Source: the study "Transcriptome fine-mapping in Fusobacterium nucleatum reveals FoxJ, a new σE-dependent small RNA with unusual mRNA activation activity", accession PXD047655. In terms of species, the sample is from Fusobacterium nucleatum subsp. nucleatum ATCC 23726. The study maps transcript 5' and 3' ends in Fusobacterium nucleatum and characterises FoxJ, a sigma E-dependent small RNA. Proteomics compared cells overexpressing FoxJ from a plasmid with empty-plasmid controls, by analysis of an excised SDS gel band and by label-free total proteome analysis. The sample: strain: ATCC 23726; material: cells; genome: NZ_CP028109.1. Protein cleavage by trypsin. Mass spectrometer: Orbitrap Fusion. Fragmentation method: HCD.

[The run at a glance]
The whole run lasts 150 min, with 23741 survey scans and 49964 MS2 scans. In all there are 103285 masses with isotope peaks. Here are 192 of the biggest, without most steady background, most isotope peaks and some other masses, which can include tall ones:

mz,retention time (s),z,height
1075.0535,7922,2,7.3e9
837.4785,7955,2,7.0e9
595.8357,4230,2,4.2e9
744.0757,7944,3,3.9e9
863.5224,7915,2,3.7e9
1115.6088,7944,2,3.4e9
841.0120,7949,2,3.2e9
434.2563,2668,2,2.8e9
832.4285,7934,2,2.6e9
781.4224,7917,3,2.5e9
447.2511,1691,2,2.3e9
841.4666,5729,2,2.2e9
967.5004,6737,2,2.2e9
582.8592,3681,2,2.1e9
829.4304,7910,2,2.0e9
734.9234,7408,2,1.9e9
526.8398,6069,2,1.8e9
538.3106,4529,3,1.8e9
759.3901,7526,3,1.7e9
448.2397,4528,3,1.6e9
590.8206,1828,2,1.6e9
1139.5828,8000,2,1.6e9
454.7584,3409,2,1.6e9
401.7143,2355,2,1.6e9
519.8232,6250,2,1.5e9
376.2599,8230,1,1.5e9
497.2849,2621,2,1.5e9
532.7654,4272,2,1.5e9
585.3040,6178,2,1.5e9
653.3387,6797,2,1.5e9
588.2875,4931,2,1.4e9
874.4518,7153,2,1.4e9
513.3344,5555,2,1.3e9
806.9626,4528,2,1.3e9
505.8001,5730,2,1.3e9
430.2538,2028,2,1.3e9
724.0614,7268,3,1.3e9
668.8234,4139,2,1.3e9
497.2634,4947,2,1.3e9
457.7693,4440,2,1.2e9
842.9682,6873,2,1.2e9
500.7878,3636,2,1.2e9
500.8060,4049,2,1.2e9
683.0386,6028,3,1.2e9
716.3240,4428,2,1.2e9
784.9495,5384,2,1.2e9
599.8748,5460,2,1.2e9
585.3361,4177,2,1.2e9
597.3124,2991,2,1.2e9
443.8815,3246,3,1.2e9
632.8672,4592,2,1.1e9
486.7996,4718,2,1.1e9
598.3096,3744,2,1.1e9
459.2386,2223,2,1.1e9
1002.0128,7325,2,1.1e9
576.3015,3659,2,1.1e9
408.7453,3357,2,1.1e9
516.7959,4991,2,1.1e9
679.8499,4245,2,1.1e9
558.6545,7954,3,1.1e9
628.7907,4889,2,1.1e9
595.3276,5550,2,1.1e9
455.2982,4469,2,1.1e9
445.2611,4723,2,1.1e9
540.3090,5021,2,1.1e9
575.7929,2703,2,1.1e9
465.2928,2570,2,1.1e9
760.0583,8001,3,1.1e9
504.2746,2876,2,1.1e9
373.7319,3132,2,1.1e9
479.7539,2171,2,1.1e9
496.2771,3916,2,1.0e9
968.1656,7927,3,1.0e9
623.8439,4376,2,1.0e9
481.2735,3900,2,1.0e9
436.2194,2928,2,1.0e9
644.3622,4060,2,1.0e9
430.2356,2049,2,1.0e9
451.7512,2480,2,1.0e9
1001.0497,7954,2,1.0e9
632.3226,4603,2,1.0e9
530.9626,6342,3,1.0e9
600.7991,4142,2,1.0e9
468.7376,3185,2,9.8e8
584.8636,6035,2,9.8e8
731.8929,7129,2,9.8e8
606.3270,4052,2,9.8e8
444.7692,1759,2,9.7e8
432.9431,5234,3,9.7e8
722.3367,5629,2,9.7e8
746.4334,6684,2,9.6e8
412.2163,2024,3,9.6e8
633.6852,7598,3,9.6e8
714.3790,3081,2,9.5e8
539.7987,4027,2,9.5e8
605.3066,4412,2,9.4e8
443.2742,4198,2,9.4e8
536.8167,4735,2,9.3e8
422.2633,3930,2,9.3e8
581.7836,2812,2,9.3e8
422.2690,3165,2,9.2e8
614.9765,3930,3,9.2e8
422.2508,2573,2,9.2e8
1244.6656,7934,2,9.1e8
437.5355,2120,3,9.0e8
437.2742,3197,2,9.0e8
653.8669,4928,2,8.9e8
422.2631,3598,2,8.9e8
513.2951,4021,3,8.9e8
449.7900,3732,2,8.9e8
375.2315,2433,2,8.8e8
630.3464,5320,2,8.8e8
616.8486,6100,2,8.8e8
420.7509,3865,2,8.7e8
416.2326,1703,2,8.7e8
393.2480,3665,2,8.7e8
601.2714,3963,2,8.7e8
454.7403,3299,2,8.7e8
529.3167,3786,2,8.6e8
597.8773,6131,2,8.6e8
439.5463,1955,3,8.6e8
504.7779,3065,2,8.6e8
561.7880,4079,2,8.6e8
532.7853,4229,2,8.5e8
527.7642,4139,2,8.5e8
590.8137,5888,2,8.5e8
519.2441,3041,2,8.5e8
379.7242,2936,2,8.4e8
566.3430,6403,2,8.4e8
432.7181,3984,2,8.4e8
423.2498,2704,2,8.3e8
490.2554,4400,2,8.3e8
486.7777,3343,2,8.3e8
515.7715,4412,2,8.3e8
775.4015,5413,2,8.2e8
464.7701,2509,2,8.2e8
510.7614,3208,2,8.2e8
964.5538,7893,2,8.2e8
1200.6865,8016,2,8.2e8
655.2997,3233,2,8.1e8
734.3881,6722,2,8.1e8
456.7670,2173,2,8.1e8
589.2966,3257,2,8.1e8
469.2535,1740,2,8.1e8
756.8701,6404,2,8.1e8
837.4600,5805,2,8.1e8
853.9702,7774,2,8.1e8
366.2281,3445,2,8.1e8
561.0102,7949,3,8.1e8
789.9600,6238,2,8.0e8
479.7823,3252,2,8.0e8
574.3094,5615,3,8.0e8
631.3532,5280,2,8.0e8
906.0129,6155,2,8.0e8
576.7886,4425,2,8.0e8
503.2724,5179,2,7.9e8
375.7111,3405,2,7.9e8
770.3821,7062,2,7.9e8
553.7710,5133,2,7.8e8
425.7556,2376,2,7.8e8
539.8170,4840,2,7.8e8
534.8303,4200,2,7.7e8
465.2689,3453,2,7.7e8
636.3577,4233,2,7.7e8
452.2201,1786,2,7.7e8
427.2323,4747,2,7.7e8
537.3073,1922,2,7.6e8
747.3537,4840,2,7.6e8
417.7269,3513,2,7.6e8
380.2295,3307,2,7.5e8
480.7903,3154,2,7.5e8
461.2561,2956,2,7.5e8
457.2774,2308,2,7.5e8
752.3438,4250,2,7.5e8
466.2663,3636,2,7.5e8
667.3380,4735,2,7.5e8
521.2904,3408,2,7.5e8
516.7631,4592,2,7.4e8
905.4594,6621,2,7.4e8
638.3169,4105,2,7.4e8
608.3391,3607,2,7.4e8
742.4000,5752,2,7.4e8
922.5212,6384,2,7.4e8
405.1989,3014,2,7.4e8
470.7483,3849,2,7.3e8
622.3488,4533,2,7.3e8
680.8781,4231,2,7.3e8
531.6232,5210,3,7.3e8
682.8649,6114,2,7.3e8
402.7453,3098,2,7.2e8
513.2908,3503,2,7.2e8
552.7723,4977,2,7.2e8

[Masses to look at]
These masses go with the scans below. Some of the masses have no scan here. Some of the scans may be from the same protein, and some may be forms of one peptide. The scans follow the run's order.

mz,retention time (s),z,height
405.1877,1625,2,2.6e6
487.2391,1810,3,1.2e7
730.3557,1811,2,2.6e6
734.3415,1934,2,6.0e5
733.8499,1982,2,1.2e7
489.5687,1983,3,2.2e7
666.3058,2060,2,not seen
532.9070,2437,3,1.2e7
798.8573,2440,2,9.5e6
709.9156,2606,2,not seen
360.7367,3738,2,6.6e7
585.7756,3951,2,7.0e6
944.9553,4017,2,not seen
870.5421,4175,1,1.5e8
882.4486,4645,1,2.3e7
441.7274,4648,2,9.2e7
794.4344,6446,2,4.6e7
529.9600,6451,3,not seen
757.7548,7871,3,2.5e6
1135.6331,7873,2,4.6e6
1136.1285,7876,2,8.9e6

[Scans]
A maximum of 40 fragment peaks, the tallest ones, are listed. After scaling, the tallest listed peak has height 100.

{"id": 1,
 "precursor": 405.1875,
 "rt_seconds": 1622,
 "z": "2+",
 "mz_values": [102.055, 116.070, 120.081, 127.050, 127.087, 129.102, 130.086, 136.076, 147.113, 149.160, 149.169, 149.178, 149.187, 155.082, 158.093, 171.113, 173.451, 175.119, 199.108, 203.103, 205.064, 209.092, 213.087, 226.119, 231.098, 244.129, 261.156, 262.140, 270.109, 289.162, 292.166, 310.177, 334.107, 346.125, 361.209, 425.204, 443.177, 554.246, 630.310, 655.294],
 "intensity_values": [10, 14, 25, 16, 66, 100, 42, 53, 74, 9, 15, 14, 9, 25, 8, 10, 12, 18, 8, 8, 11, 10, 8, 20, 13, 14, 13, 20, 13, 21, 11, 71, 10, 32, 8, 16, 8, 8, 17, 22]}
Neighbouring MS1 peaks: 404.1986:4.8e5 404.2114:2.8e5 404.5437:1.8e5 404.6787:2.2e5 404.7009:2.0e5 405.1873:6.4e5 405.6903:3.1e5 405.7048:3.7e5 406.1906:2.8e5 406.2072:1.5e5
Assigned peaks:
129.102  y1-H2O
147.113  y1
310.177  y2
127.087  a2
136.076  imm(Y)
130.086  y1-NH3
346.125  internal TED
155.082  b2
655.294  y5
425.204  y3
231.098  internal TE
292.166  y2-H2O
102.055  imm(E)
171.113  internal PT-CO
213.087  internal TE-H2O
199.108  internal PT
203.103  internal TE-CO
554.246  y4
443.177  internal PTED
Assignment: GPTEDYK (confident)
From: Autotransporter domain-containing protein (C7Y58_04335, A0ABM6TPN3)

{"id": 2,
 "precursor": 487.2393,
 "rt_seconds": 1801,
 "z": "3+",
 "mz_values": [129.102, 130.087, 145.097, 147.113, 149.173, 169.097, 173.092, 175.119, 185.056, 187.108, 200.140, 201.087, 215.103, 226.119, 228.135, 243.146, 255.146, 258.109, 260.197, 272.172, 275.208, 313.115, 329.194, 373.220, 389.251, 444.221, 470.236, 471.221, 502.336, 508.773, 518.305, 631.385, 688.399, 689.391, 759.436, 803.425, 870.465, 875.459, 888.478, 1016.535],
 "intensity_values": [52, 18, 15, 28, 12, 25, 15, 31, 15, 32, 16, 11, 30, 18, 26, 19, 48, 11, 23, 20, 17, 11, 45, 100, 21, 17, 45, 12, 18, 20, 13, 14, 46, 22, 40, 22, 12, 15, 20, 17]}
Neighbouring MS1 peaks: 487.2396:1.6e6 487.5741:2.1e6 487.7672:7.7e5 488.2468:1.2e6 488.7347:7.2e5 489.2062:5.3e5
Assigned peaks:
129.102  y1-H2O
688.399  y6
759.436  y7
187.108  a2
215.103  b2
147.113  y1
389.251  y3
508.773  y10²⁺
888.478  y8
502.336  y4
130.087  y1-NH3
275.208  y2
1016.535  y10
870.465  y8-H2O
258.109  internal GAE
Assignment: VDNN[Deamidated]GAEAGEINKK (probable); else VDN[Deamidated]NGAEAGEINKK (unlikely)
Same sequence; the site is what is uncertain.
From: Autotransporter domain-containing protein (C7Y58_04335, A0ABM6TPN3)

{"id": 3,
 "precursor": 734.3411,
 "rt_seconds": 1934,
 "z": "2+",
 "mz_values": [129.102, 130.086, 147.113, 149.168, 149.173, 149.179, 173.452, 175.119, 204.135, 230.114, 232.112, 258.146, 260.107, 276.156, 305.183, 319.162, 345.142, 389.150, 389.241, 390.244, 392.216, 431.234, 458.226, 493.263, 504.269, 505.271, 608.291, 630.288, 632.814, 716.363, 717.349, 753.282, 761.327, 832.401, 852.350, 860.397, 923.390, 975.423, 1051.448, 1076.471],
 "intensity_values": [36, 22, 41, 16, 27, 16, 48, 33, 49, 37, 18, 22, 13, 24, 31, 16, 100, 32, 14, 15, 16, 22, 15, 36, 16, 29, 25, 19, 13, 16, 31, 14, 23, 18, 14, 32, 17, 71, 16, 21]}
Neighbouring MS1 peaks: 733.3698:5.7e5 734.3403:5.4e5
Assigned peaks:
975.423  b9
204.135  y2
147.113  y1
129.102  y1-H2O
493.263  y5
860.397  b8
305.183  y3
608.291  y6
761.327  b7
130.086  y1-NH3
1076.471  b10
630.288  b6
832.401  a8
392.216  y4
Assignment: SADRAEMVN[Deamidated]TSTGK (confident)
From: Autotransporter domain-containing protein (C7Y58_04335, A0ABM6TPN3)

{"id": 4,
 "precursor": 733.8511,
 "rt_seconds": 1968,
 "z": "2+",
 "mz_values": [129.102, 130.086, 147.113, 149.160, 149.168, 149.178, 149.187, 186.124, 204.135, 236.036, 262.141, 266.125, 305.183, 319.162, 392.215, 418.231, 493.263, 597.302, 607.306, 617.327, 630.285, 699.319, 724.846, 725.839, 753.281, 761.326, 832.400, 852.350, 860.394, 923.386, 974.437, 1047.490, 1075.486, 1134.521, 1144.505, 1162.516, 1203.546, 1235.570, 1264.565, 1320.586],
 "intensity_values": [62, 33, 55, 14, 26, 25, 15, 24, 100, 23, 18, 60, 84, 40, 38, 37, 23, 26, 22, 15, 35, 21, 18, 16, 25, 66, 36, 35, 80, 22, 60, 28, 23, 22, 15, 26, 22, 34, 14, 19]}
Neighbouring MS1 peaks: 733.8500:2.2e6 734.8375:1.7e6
Relative to scan 3, the neutral mass is about 0.98 Da lighter. The peaks in common include that scan's b6, b7, b8, y1, y2, y3, y4 and y5. Shifted by that mass: that scan's b9 to 974.437, b10 to 1075.486, y6 to 607.306.
Assigned peaks:
204.135  y2
305.183  y3
860.394  b8
761.326  b7
129.102  y1-H2O
974.437  b9
147.113  y1
392.215  y4
832.400  a8
630.285  b6
130.086  y1-NH3
1047.490  a10
1162.516  b11
597.302  y11²⁺
186.124  y2-H2O
1075.486  b10
493.263  y5
1134.521  a11
607.306  y6
1320.586  b13
724.846  precursor-H2O²⁺
1144.505  b11-H2O
Assignment: SADRAEMVNTSTGK (confident)
From: Autotransporter domain-containing protein (C7Y58_04335, A0ABM6TPN3)

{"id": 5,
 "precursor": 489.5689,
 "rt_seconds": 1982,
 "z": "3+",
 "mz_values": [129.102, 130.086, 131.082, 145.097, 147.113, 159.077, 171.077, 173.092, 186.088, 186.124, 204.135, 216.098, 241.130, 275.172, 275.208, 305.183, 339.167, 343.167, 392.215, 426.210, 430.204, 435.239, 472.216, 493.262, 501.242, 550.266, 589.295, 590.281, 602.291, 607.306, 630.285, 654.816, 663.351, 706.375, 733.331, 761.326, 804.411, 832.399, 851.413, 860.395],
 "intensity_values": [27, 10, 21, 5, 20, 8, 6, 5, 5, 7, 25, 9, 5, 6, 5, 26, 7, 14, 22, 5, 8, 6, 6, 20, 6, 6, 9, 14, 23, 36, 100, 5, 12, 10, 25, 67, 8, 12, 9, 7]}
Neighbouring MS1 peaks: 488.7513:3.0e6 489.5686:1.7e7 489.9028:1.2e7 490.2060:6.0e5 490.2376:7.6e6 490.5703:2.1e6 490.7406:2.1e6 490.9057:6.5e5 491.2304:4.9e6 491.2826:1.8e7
The same neutral mass as scan 4, at another charge and at about the same time. The peaks in common include scan 4's b7, b8, y1, y2, y3, y4, y5 and y6.
Assigned peaks:
630.285  b6
761.326  b7
607.306  y6
129.102  y1-H2O
305.183  y3
733.331  a7
204.135  y2
602.291  a6
392.215  y4
131.082  a2
493.262  y5
147.113  y1
590.281  y6-NH3
832.399  a8
130.086  y1-NH3
706.375  y7
216.098  internal NT
589.295  y6-H2O
159.077  b2
430.204  b4
860.395  b8
186.124  y2-H2O
472.216  internal DRAE
501.242  b5
654.816  y12²⁺
Assignment: SADRAEMVNTSTGK (confident)
From: Autotransporter domain-containing protein (C7Y58_04335, A0ABM6TPN3)

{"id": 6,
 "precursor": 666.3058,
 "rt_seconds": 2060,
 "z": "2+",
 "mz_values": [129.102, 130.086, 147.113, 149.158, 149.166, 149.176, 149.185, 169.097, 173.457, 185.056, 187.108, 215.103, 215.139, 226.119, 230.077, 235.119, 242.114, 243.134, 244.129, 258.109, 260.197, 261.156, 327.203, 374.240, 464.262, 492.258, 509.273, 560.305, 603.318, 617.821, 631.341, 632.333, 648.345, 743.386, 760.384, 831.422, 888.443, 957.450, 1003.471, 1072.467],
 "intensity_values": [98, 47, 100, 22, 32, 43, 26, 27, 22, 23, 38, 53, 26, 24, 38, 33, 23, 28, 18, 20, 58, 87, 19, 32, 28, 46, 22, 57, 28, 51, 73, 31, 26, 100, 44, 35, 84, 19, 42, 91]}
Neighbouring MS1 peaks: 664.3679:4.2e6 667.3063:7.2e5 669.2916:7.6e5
Compared with scan 2, the neutral mass is about 128.10 Da lighter. Recurring here: scan 2's b2 and y1. Shifted by that mass: that scan's y3 to 261.156 (y2 here), y4 to 374.240 (y3 here), y6 to 560.305 (y5 here), y7 to 631.341 (y6 here), y8 to 760.384 (y7 here).
Assigned peaks:
147.113  y1
129.102  y1-H2O
261.156  y2
888.443  y9
631.341  y6
560.305  y5
215.103  b2
130.086  y1-NH3
760.384  y7
1003.471  y10
187.108  a2
230.077  internal DN
831.422  y8
374.240  y3
243.134  internal EI
215.139  internal EI-CO
258.109  internal GAE
244.129  y2-NH3
Assignment: VDNN[Deamidated]GAEAGEINK (confident)
From: Autotransporter domain-containing protein (C7Y58_04335, A0ABM6TPN3)

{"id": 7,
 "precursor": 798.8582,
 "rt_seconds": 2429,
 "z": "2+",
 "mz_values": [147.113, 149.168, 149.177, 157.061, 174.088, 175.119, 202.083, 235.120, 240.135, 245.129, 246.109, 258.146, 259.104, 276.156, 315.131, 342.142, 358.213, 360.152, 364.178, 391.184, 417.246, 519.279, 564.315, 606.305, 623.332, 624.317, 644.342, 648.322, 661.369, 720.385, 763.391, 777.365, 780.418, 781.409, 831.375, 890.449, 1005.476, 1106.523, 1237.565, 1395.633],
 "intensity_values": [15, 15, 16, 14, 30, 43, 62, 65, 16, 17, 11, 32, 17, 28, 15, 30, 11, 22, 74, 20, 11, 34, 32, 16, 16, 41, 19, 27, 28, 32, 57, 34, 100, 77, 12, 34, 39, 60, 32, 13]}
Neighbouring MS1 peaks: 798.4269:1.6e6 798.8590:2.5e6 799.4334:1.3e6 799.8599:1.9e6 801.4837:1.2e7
Assigned peaks:
202.083  b2
1106.523  y9
1005.476  y8
777.365  y6
890.449  y7
519.279  y4
1237.565  y10
258.146  y2-H2O
342.142  b4-H2O
174.088  a2
276.156  y2
648.322  y5
360.152  b4
391.184  y3
259.104  b3
147.113  y1
1395.633  y12
246.109  internal SGT
Assignment: NSGTMTDIEEKDEK (confident)
From: Autotransporter domain-containing protein (C7Y58_04335, A0ABM6TPN3)

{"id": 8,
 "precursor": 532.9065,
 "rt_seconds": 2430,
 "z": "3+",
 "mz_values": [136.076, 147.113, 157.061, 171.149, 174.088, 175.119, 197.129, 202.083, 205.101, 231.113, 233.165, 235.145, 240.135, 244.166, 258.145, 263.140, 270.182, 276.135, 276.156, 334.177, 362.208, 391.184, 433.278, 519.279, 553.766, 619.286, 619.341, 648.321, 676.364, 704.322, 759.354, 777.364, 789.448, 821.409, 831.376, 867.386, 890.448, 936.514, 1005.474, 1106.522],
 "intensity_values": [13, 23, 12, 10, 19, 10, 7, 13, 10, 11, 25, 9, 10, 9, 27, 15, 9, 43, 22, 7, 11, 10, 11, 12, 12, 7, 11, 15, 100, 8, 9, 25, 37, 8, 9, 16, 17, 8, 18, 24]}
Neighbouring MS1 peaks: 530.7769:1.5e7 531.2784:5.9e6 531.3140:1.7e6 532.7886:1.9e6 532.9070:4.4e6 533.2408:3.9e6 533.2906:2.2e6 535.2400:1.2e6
The same neutral mass as scan 7, at another charge and at about the same time. Recurring here: that scan's y2, y3, y4, y5, y6, y7, y8 and y9.
Assigned peaks:
258.145  y2-H2O
777.364  y6
1106.522  y9
147.113  y1
276.156  y2
174.088  a2
1005.474  y8
890.448  y7
648.321  y5
202.083  b2
553.766  y9²⁺
519.279  y4
391.184  y3
759.354  y6-H2O
619.286  y10²⁺
Assignment: NSGTMTDIEEKDEK (confident)
From: Autotransporter domain-containing protein (C7Y58_04335, A0ABM6TPN3)

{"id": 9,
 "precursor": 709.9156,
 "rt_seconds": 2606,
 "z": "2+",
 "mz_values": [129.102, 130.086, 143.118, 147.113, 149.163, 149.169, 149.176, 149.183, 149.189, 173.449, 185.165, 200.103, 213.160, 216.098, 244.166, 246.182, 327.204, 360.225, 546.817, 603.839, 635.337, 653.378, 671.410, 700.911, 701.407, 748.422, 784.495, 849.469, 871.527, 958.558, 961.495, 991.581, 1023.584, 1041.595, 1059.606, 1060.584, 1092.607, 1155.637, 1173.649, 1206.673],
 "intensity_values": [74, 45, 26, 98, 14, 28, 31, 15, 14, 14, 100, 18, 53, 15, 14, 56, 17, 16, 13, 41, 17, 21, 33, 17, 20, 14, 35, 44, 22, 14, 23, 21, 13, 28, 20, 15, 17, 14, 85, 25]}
Assigned peaks:
185.165  a2
147.113  y1
1173.649  b11
129.102  y1-H2O
246.182  y2
213.160  b2
130.086  y1-NH3
849.469  y8
603.839  y11²⁺
784.495  b7
671.410  b6
1041.595  b10-H2O
1206.673  y11
871.527  b8
653.378  y12²⁺
991.581  y9
701.407  precursor-NH3²⁺
1059.606  b10
700.911  precursor-H2O²⁺
327.204  b3
635.337  y6
360.225  y3
216.098  internal NT
1155.637  b11-H2O
244.166  internal TK[Methyl]
748.422  y7
958.558  b9
546.817  y10²⁺
Assignment: LVNTK[Methyl]TISSTNVK (probable)
From: Autotransporter domain-containing protein (C7Y58_04335, A0ABM6TPN3)

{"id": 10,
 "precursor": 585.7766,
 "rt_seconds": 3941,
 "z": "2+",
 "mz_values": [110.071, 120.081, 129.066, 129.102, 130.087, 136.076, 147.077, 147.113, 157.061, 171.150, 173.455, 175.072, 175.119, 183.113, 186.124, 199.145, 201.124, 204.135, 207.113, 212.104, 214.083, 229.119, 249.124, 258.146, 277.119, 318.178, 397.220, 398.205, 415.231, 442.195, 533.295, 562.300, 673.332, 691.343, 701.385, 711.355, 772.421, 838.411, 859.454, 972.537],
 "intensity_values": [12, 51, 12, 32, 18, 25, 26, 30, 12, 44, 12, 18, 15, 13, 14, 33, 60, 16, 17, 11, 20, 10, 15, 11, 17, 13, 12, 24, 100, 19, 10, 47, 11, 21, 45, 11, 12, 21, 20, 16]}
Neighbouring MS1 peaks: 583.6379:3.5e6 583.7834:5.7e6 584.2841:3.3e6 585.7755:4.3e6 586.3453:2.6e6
Assigned peaks:
415.231  y4
120.081  imm(F)
562.300  y5
129.102  y1-H2O
147.113  y1
147.077  a2
398.205  y4-NH3
838.411  y7
691.343  y6
214.083  b3-H2O
175.072  b2
130.087  y1-NH3
277.119  internal FE
204.135  y2
249.124  internal TF
186.124  y2-H2O
318.178  y3
397.220  y4-H2O
157.061  b2-H2O
212.104  internal PN
673.332  y6-H2O
Assignment: SSGTFEFPNGK (confident)
From: Autotransporter domain-containing protein (C7Y58_04335, A0ABM6TPN3)

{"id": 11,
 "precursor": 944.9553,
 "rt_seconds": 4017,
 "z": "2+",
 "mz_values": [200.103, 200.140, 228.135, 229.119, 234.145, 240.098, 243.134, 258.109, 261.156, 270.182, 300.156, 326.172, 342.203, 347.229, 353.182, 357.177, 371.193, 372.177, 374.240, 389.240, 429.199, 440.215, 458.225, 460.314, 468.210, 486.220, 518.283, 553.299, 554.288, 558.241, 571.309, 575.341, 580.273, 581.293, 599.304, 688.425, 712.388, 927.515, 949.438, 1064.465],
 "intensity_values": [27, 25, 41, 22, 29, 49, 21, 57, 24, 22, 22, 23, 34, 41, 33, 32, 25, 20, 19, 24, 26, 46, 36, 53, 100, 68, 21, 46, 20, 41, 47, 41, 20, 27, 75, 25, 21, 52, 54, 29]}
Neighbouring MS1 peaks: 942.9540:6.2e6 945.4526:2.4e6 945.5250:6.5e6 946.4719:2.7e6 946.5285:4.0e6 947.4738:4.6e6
Assigned peaks:
949.438  y9
1064.465  y10
261.156  y2
270.182  b3
580.273  y5
Assignment: VGIAQVQEN[Deamidated]GPSQFDGNK (likely)
From: Autotransporter domain-containing protein (C7Y58_04335, A0ABM6TPN3), if the peptide is right

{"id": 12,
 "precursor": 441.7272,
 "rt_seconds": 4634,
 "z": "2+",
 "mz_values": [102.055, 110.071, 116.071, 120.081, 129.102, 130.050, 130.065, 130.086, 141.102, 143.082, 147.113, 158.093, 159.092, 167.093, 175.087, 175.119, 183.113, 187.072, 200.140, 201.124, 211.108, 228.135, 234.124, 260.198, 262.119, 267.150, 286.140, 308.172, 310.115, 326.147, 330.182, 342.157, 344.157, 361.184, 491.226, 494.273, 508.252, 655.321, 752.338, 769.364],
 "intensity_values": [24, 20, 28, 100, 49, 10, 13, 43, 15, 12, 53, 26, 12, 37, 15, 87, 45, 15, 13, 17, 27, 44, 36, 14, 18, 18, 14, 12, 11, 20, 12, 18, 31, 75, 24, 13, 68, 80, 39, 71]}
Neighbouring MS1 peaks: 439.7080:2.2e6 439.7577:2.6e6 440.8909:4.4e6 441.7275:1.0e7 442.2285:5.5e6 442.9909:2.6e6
Assigned peaks:
120.081  imm(F)
175.119  y1
655.321  y5
361.184  y3
769.364  y6
508.252  y4
228.135  b2
752.338  y6-NH3
234.124  internal NF-CO
344.157  y3-NH3
211.108  b2-NH3
158.093  y1-NH3
491.226  y4-NH3
102.055  imm(E)
262.119  internal NF
187.072  internal GE
200.140  a2
Assignment: INFFGER (confident)
From: Autotransporter domain-containing protein (C7Y58_04335, A0ABM6TPN3)

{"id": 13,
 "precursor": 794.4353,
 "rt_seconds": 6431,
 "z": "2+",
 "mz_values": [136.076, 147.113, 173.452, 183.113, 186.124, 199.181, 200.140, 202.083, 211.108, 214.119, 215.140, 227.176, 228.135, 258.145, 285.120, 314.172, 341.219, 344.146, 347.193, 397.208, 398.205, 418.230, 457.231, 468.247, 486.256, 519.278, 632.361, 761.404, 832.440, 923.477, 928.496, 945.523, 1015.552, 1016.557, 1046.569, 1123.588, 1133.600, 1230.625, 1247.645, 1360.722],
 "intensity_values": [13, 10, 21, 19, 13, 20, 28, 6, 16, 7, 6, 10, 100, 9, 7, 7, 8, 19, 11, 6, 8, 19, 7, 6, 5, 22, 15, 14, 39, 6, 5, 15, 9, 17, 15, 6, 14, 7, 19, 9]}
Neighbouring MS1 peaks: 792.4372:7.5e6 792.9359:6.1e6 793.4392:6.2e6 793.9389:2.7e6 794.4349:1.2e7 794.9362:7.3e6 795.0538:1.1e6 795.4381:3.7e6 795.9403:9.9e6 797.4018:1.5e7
Assigned peaks:
228.135  b2
832.440  y8
200.140  a2
519.278  y5
418.230  y4
1247.645  y12
211.108  b2-NH3
632.361  y6
1046.569  y10
945.523  y9
761.404  y7
1133.600  y11
347.193  y3
147.113  y1
1360.722  y13
258.145  y2-H2O
341.219  b3
1230.625  y12-NH3
314.172  internal IAE
202.083  internal NS
215.140  internal TI
928.496  y9-NH3
Assignment: ININSTIAELTAAEK (confident)
From: Autotransporter domain-containing protein (C7Y58_04335, A0ABM6TPN3)

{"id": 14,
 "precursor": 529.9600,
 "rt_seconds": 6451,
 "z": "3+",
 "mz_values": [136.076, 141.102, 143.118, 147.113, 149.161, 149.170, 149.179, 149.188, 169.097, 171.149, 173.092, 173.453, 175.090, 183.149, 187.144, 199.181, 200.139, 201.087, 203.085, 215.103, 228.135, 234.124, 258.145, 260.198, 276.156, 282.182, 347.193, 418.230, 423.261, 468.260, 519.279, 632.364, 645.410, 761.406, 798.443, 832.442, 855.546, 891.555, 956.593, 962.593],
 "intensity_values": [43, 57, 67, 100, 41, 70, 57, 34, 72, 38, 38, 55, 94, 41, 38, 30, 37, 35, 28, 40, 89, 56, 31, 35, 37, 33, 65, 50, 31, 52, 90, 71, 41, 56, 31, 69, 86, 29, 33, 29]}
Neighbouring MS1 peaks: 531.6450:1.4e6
The same neutral mass as scan 13, in a different charge state and at about the same time. The peaks in common include that scan's b2, y1, y3, y4, y5, y6, y7 and y8.
Assigned peaks:
147.113  y1
519.279  y5
228.135  b2
632.364  y6
832.442  y8
347.193  y3
761.406  y7
418.230  y4
200.139  a2
276.156  y2
258.145  y2-H2O
Assignment: ININSTIAELTAAEK (confident)
From: Autotransporter domain-containing protein (C7Y58_04335, A0ABM6TPN3)

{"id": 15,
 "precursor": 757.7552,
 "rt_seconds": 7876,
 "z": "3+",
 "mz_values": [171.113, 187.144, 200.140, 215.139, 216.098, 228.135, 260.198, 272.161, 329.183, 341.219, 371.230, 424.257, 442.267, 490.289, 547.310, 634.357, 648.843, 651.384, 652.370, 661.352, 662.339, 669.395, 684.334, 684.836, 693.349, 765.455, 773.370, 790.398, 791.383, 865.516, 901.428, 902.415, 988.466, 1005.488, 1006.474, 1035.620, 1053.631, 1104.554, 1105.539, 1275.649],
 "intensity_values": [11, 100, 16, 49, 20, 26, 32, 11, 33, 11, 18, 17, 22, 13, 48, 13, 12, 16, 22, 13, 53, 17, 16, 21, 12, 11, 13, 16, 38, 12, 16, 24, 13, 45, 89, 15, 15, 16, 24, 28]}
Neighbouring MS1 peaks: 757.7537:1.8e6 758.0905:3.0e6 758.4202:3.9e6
Assigned peaks:
187.144  a2
1006.474  y9
662.339  y6
215.139  b2
547.310  y5
791.383  y7
329.183  b3
260.198  y2
1275.649  y12
228.135  internal LN
902.415  y8-NH3
1105.539  y10
652.370  b7-NH3
442.267  b4
216.098  internal SQ
371.230  y3-H2O
669.395  b7
424.257  b4-H2O
901.428  y8-H2O
200.140  internal LN-CO
651.384  b7-H2O
1035.620  b11-H2O
1053.631  b11
988.466  y9-H2O
490.289  y4
773.370  y7-H2O
865.516  b9-H2O
272.161  internal TLG
765.455  b8-NH3
341.219  internal LNL
171.113  internal LG
Assignment: TLNLGGILTLGLVSQEN[Deamidated]GTELK (confident)
From: Autotransporter domain-containing protein (C7Y58_04335, A0ABM6TPN3)

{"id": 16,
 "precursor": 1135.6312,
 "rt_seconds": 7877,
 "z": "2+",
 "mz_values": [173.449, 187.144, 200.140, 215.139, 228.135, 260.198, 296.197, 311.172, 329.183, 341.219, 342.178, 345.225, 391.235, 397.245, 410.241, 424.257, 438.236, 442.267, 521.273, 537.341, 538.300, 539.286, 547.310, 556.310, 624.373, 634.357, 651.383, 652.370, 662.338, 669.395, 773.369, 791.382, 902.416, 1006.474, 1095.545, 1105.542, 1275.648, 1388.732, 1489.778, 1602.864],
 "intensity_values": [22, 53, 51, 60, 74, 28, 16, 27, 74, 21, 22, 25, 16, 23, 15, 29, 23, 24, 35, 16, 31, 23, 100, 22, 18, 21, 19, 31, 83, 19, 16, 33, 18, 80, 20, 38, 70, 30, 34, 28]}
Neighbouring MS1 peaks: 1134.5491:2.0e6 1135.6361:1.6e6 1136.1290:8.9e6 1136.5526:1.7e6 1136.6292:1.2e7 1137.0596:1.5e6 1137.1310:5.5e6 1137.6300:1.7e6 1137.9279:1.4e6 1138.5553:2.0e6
Relative to scan 15, the neutral mass is about 1.00 Da lighter. Recurring here: that scan's b2, b3, b4, b7, y2 and y5.
Assigned peaks:
547.310  y5
329.183  b3
228.135  internal LN
215.139  b2
187.144  a2
200.140  internal LN-CO
538.300  b6-H2O
652.370  b7-NH3
424.257  b4-H2O
260.198  y2
311.172  b3-H2O
442.267  b4
539.286  b6-NH3
556.310  b6
342.178  internal NLGG
341.219  internal LNL
669.395  b7
651.383  b7-H2O
773.369  y7-NH3
Assignment: TLNLGGILTLGLVSQENGTELK (probable)
From: Autotransporter domain-containing protein (C7Y58_04335, A0ABM6TPN3)

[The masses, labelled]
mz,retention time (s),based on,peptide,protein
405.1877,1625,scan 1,GPTEDYK,Autotransporter domain-containing protein (A0ABM6TPN3)
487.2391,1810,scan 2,VDNN[Deamidated]GAEAGEINKK (site uncertain),Autotransporter domain-containing protein (A0ABM6TPN3)
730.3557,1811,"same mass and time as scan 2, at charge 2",VDNN[Deamidated]GAEAGEINKK (site uncertain),Autotransporter domain-containing protein (A0ABM6TPN3)
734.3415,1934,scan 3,SADRAEMVN[Deamidated]TSTGK,Autotransporter domain-containing protein (A0ABM6TPN3)
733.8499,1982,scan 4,SADRAEMVNTSTGK,Autotransporter domain-containing protein (A0ABM6TPN3)
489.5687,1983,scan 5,SADRAEMVNTSTGK,Autotransporter domain-containing protein (A0ABM6TPN3)
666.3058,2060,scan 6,VDNN[Deamidated]GAEAGEINK,Autotransporter domain-containing protein (A0ABM6TPN3)
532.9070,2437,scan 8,NSGTMTDIEEKDEK,Autotransporter domain-containing protein (A0ABM6TPN3)
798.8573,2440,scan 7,NSGTMTDIEEKDEK,Autotransporter domain-containing protein (A0ABM6TPN3)
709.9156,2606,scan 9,LVNTK[Methyl]TISSTNVK,Autotransporter domain-containing protein (A0ABM6TPN3)
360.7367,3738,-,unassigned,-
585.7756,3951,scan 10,SSGTFEFPNGK,Autotransporter domain-containing protein (A0ABM6TPN3)
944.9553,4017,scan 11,VGIAQVQEN[Deamidated]GPSQFDGNK (uncertain),"Autotransporter domain-containing protein (A0ABM6TPN3), if the peptide is right"
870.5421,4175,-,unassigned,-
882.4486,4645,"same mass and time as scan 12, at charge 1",INFFGER,Autotransporter domain-containing protein (A0ABM6TPN3)
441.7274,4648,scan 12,INFFGER,Autotransporter domain-containing protein (A0ABM6TPN3)
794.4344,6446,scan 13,ININSTIAELTAAEK,Autotransporter domain-containing protein (A0ABM6TPN3)
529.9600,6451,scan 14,ININSTIAELTAAEK,Autotransporter domain-containing protein (A0ABM6TPN3)
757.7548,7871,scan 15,TLNLGGILTLGLVSQEN[Deamidated]GTELK,Autotransporter domain-containing protein (A0ABM6TPN3)
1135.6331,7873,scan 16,TLNLGGILTLGLVSQENGTELK,Autotransporter domain-containing protein (A0ABM6TPN3)
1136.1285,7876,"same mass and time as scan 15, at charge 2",TLNLGGILTLGLVSQEN[Deamidated]GTELK,Autotransporter domain-containing protein (A0ABM6TPN3)

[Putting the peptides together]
- Scans 1, 2, 3, 4, 5, 6, 7, 8, 9, 10, 12, 13, 14, 15 and 16: 10 peptides of Autotransporter domain-containing protein (C7Y58_04335, A0ABM6TPN3). These scans cover residues 378-424, 442-448, 489-495, 534-547, 616-630, 675-687 and 791-804 of its 2105 residues. Scan 11 may belong here too.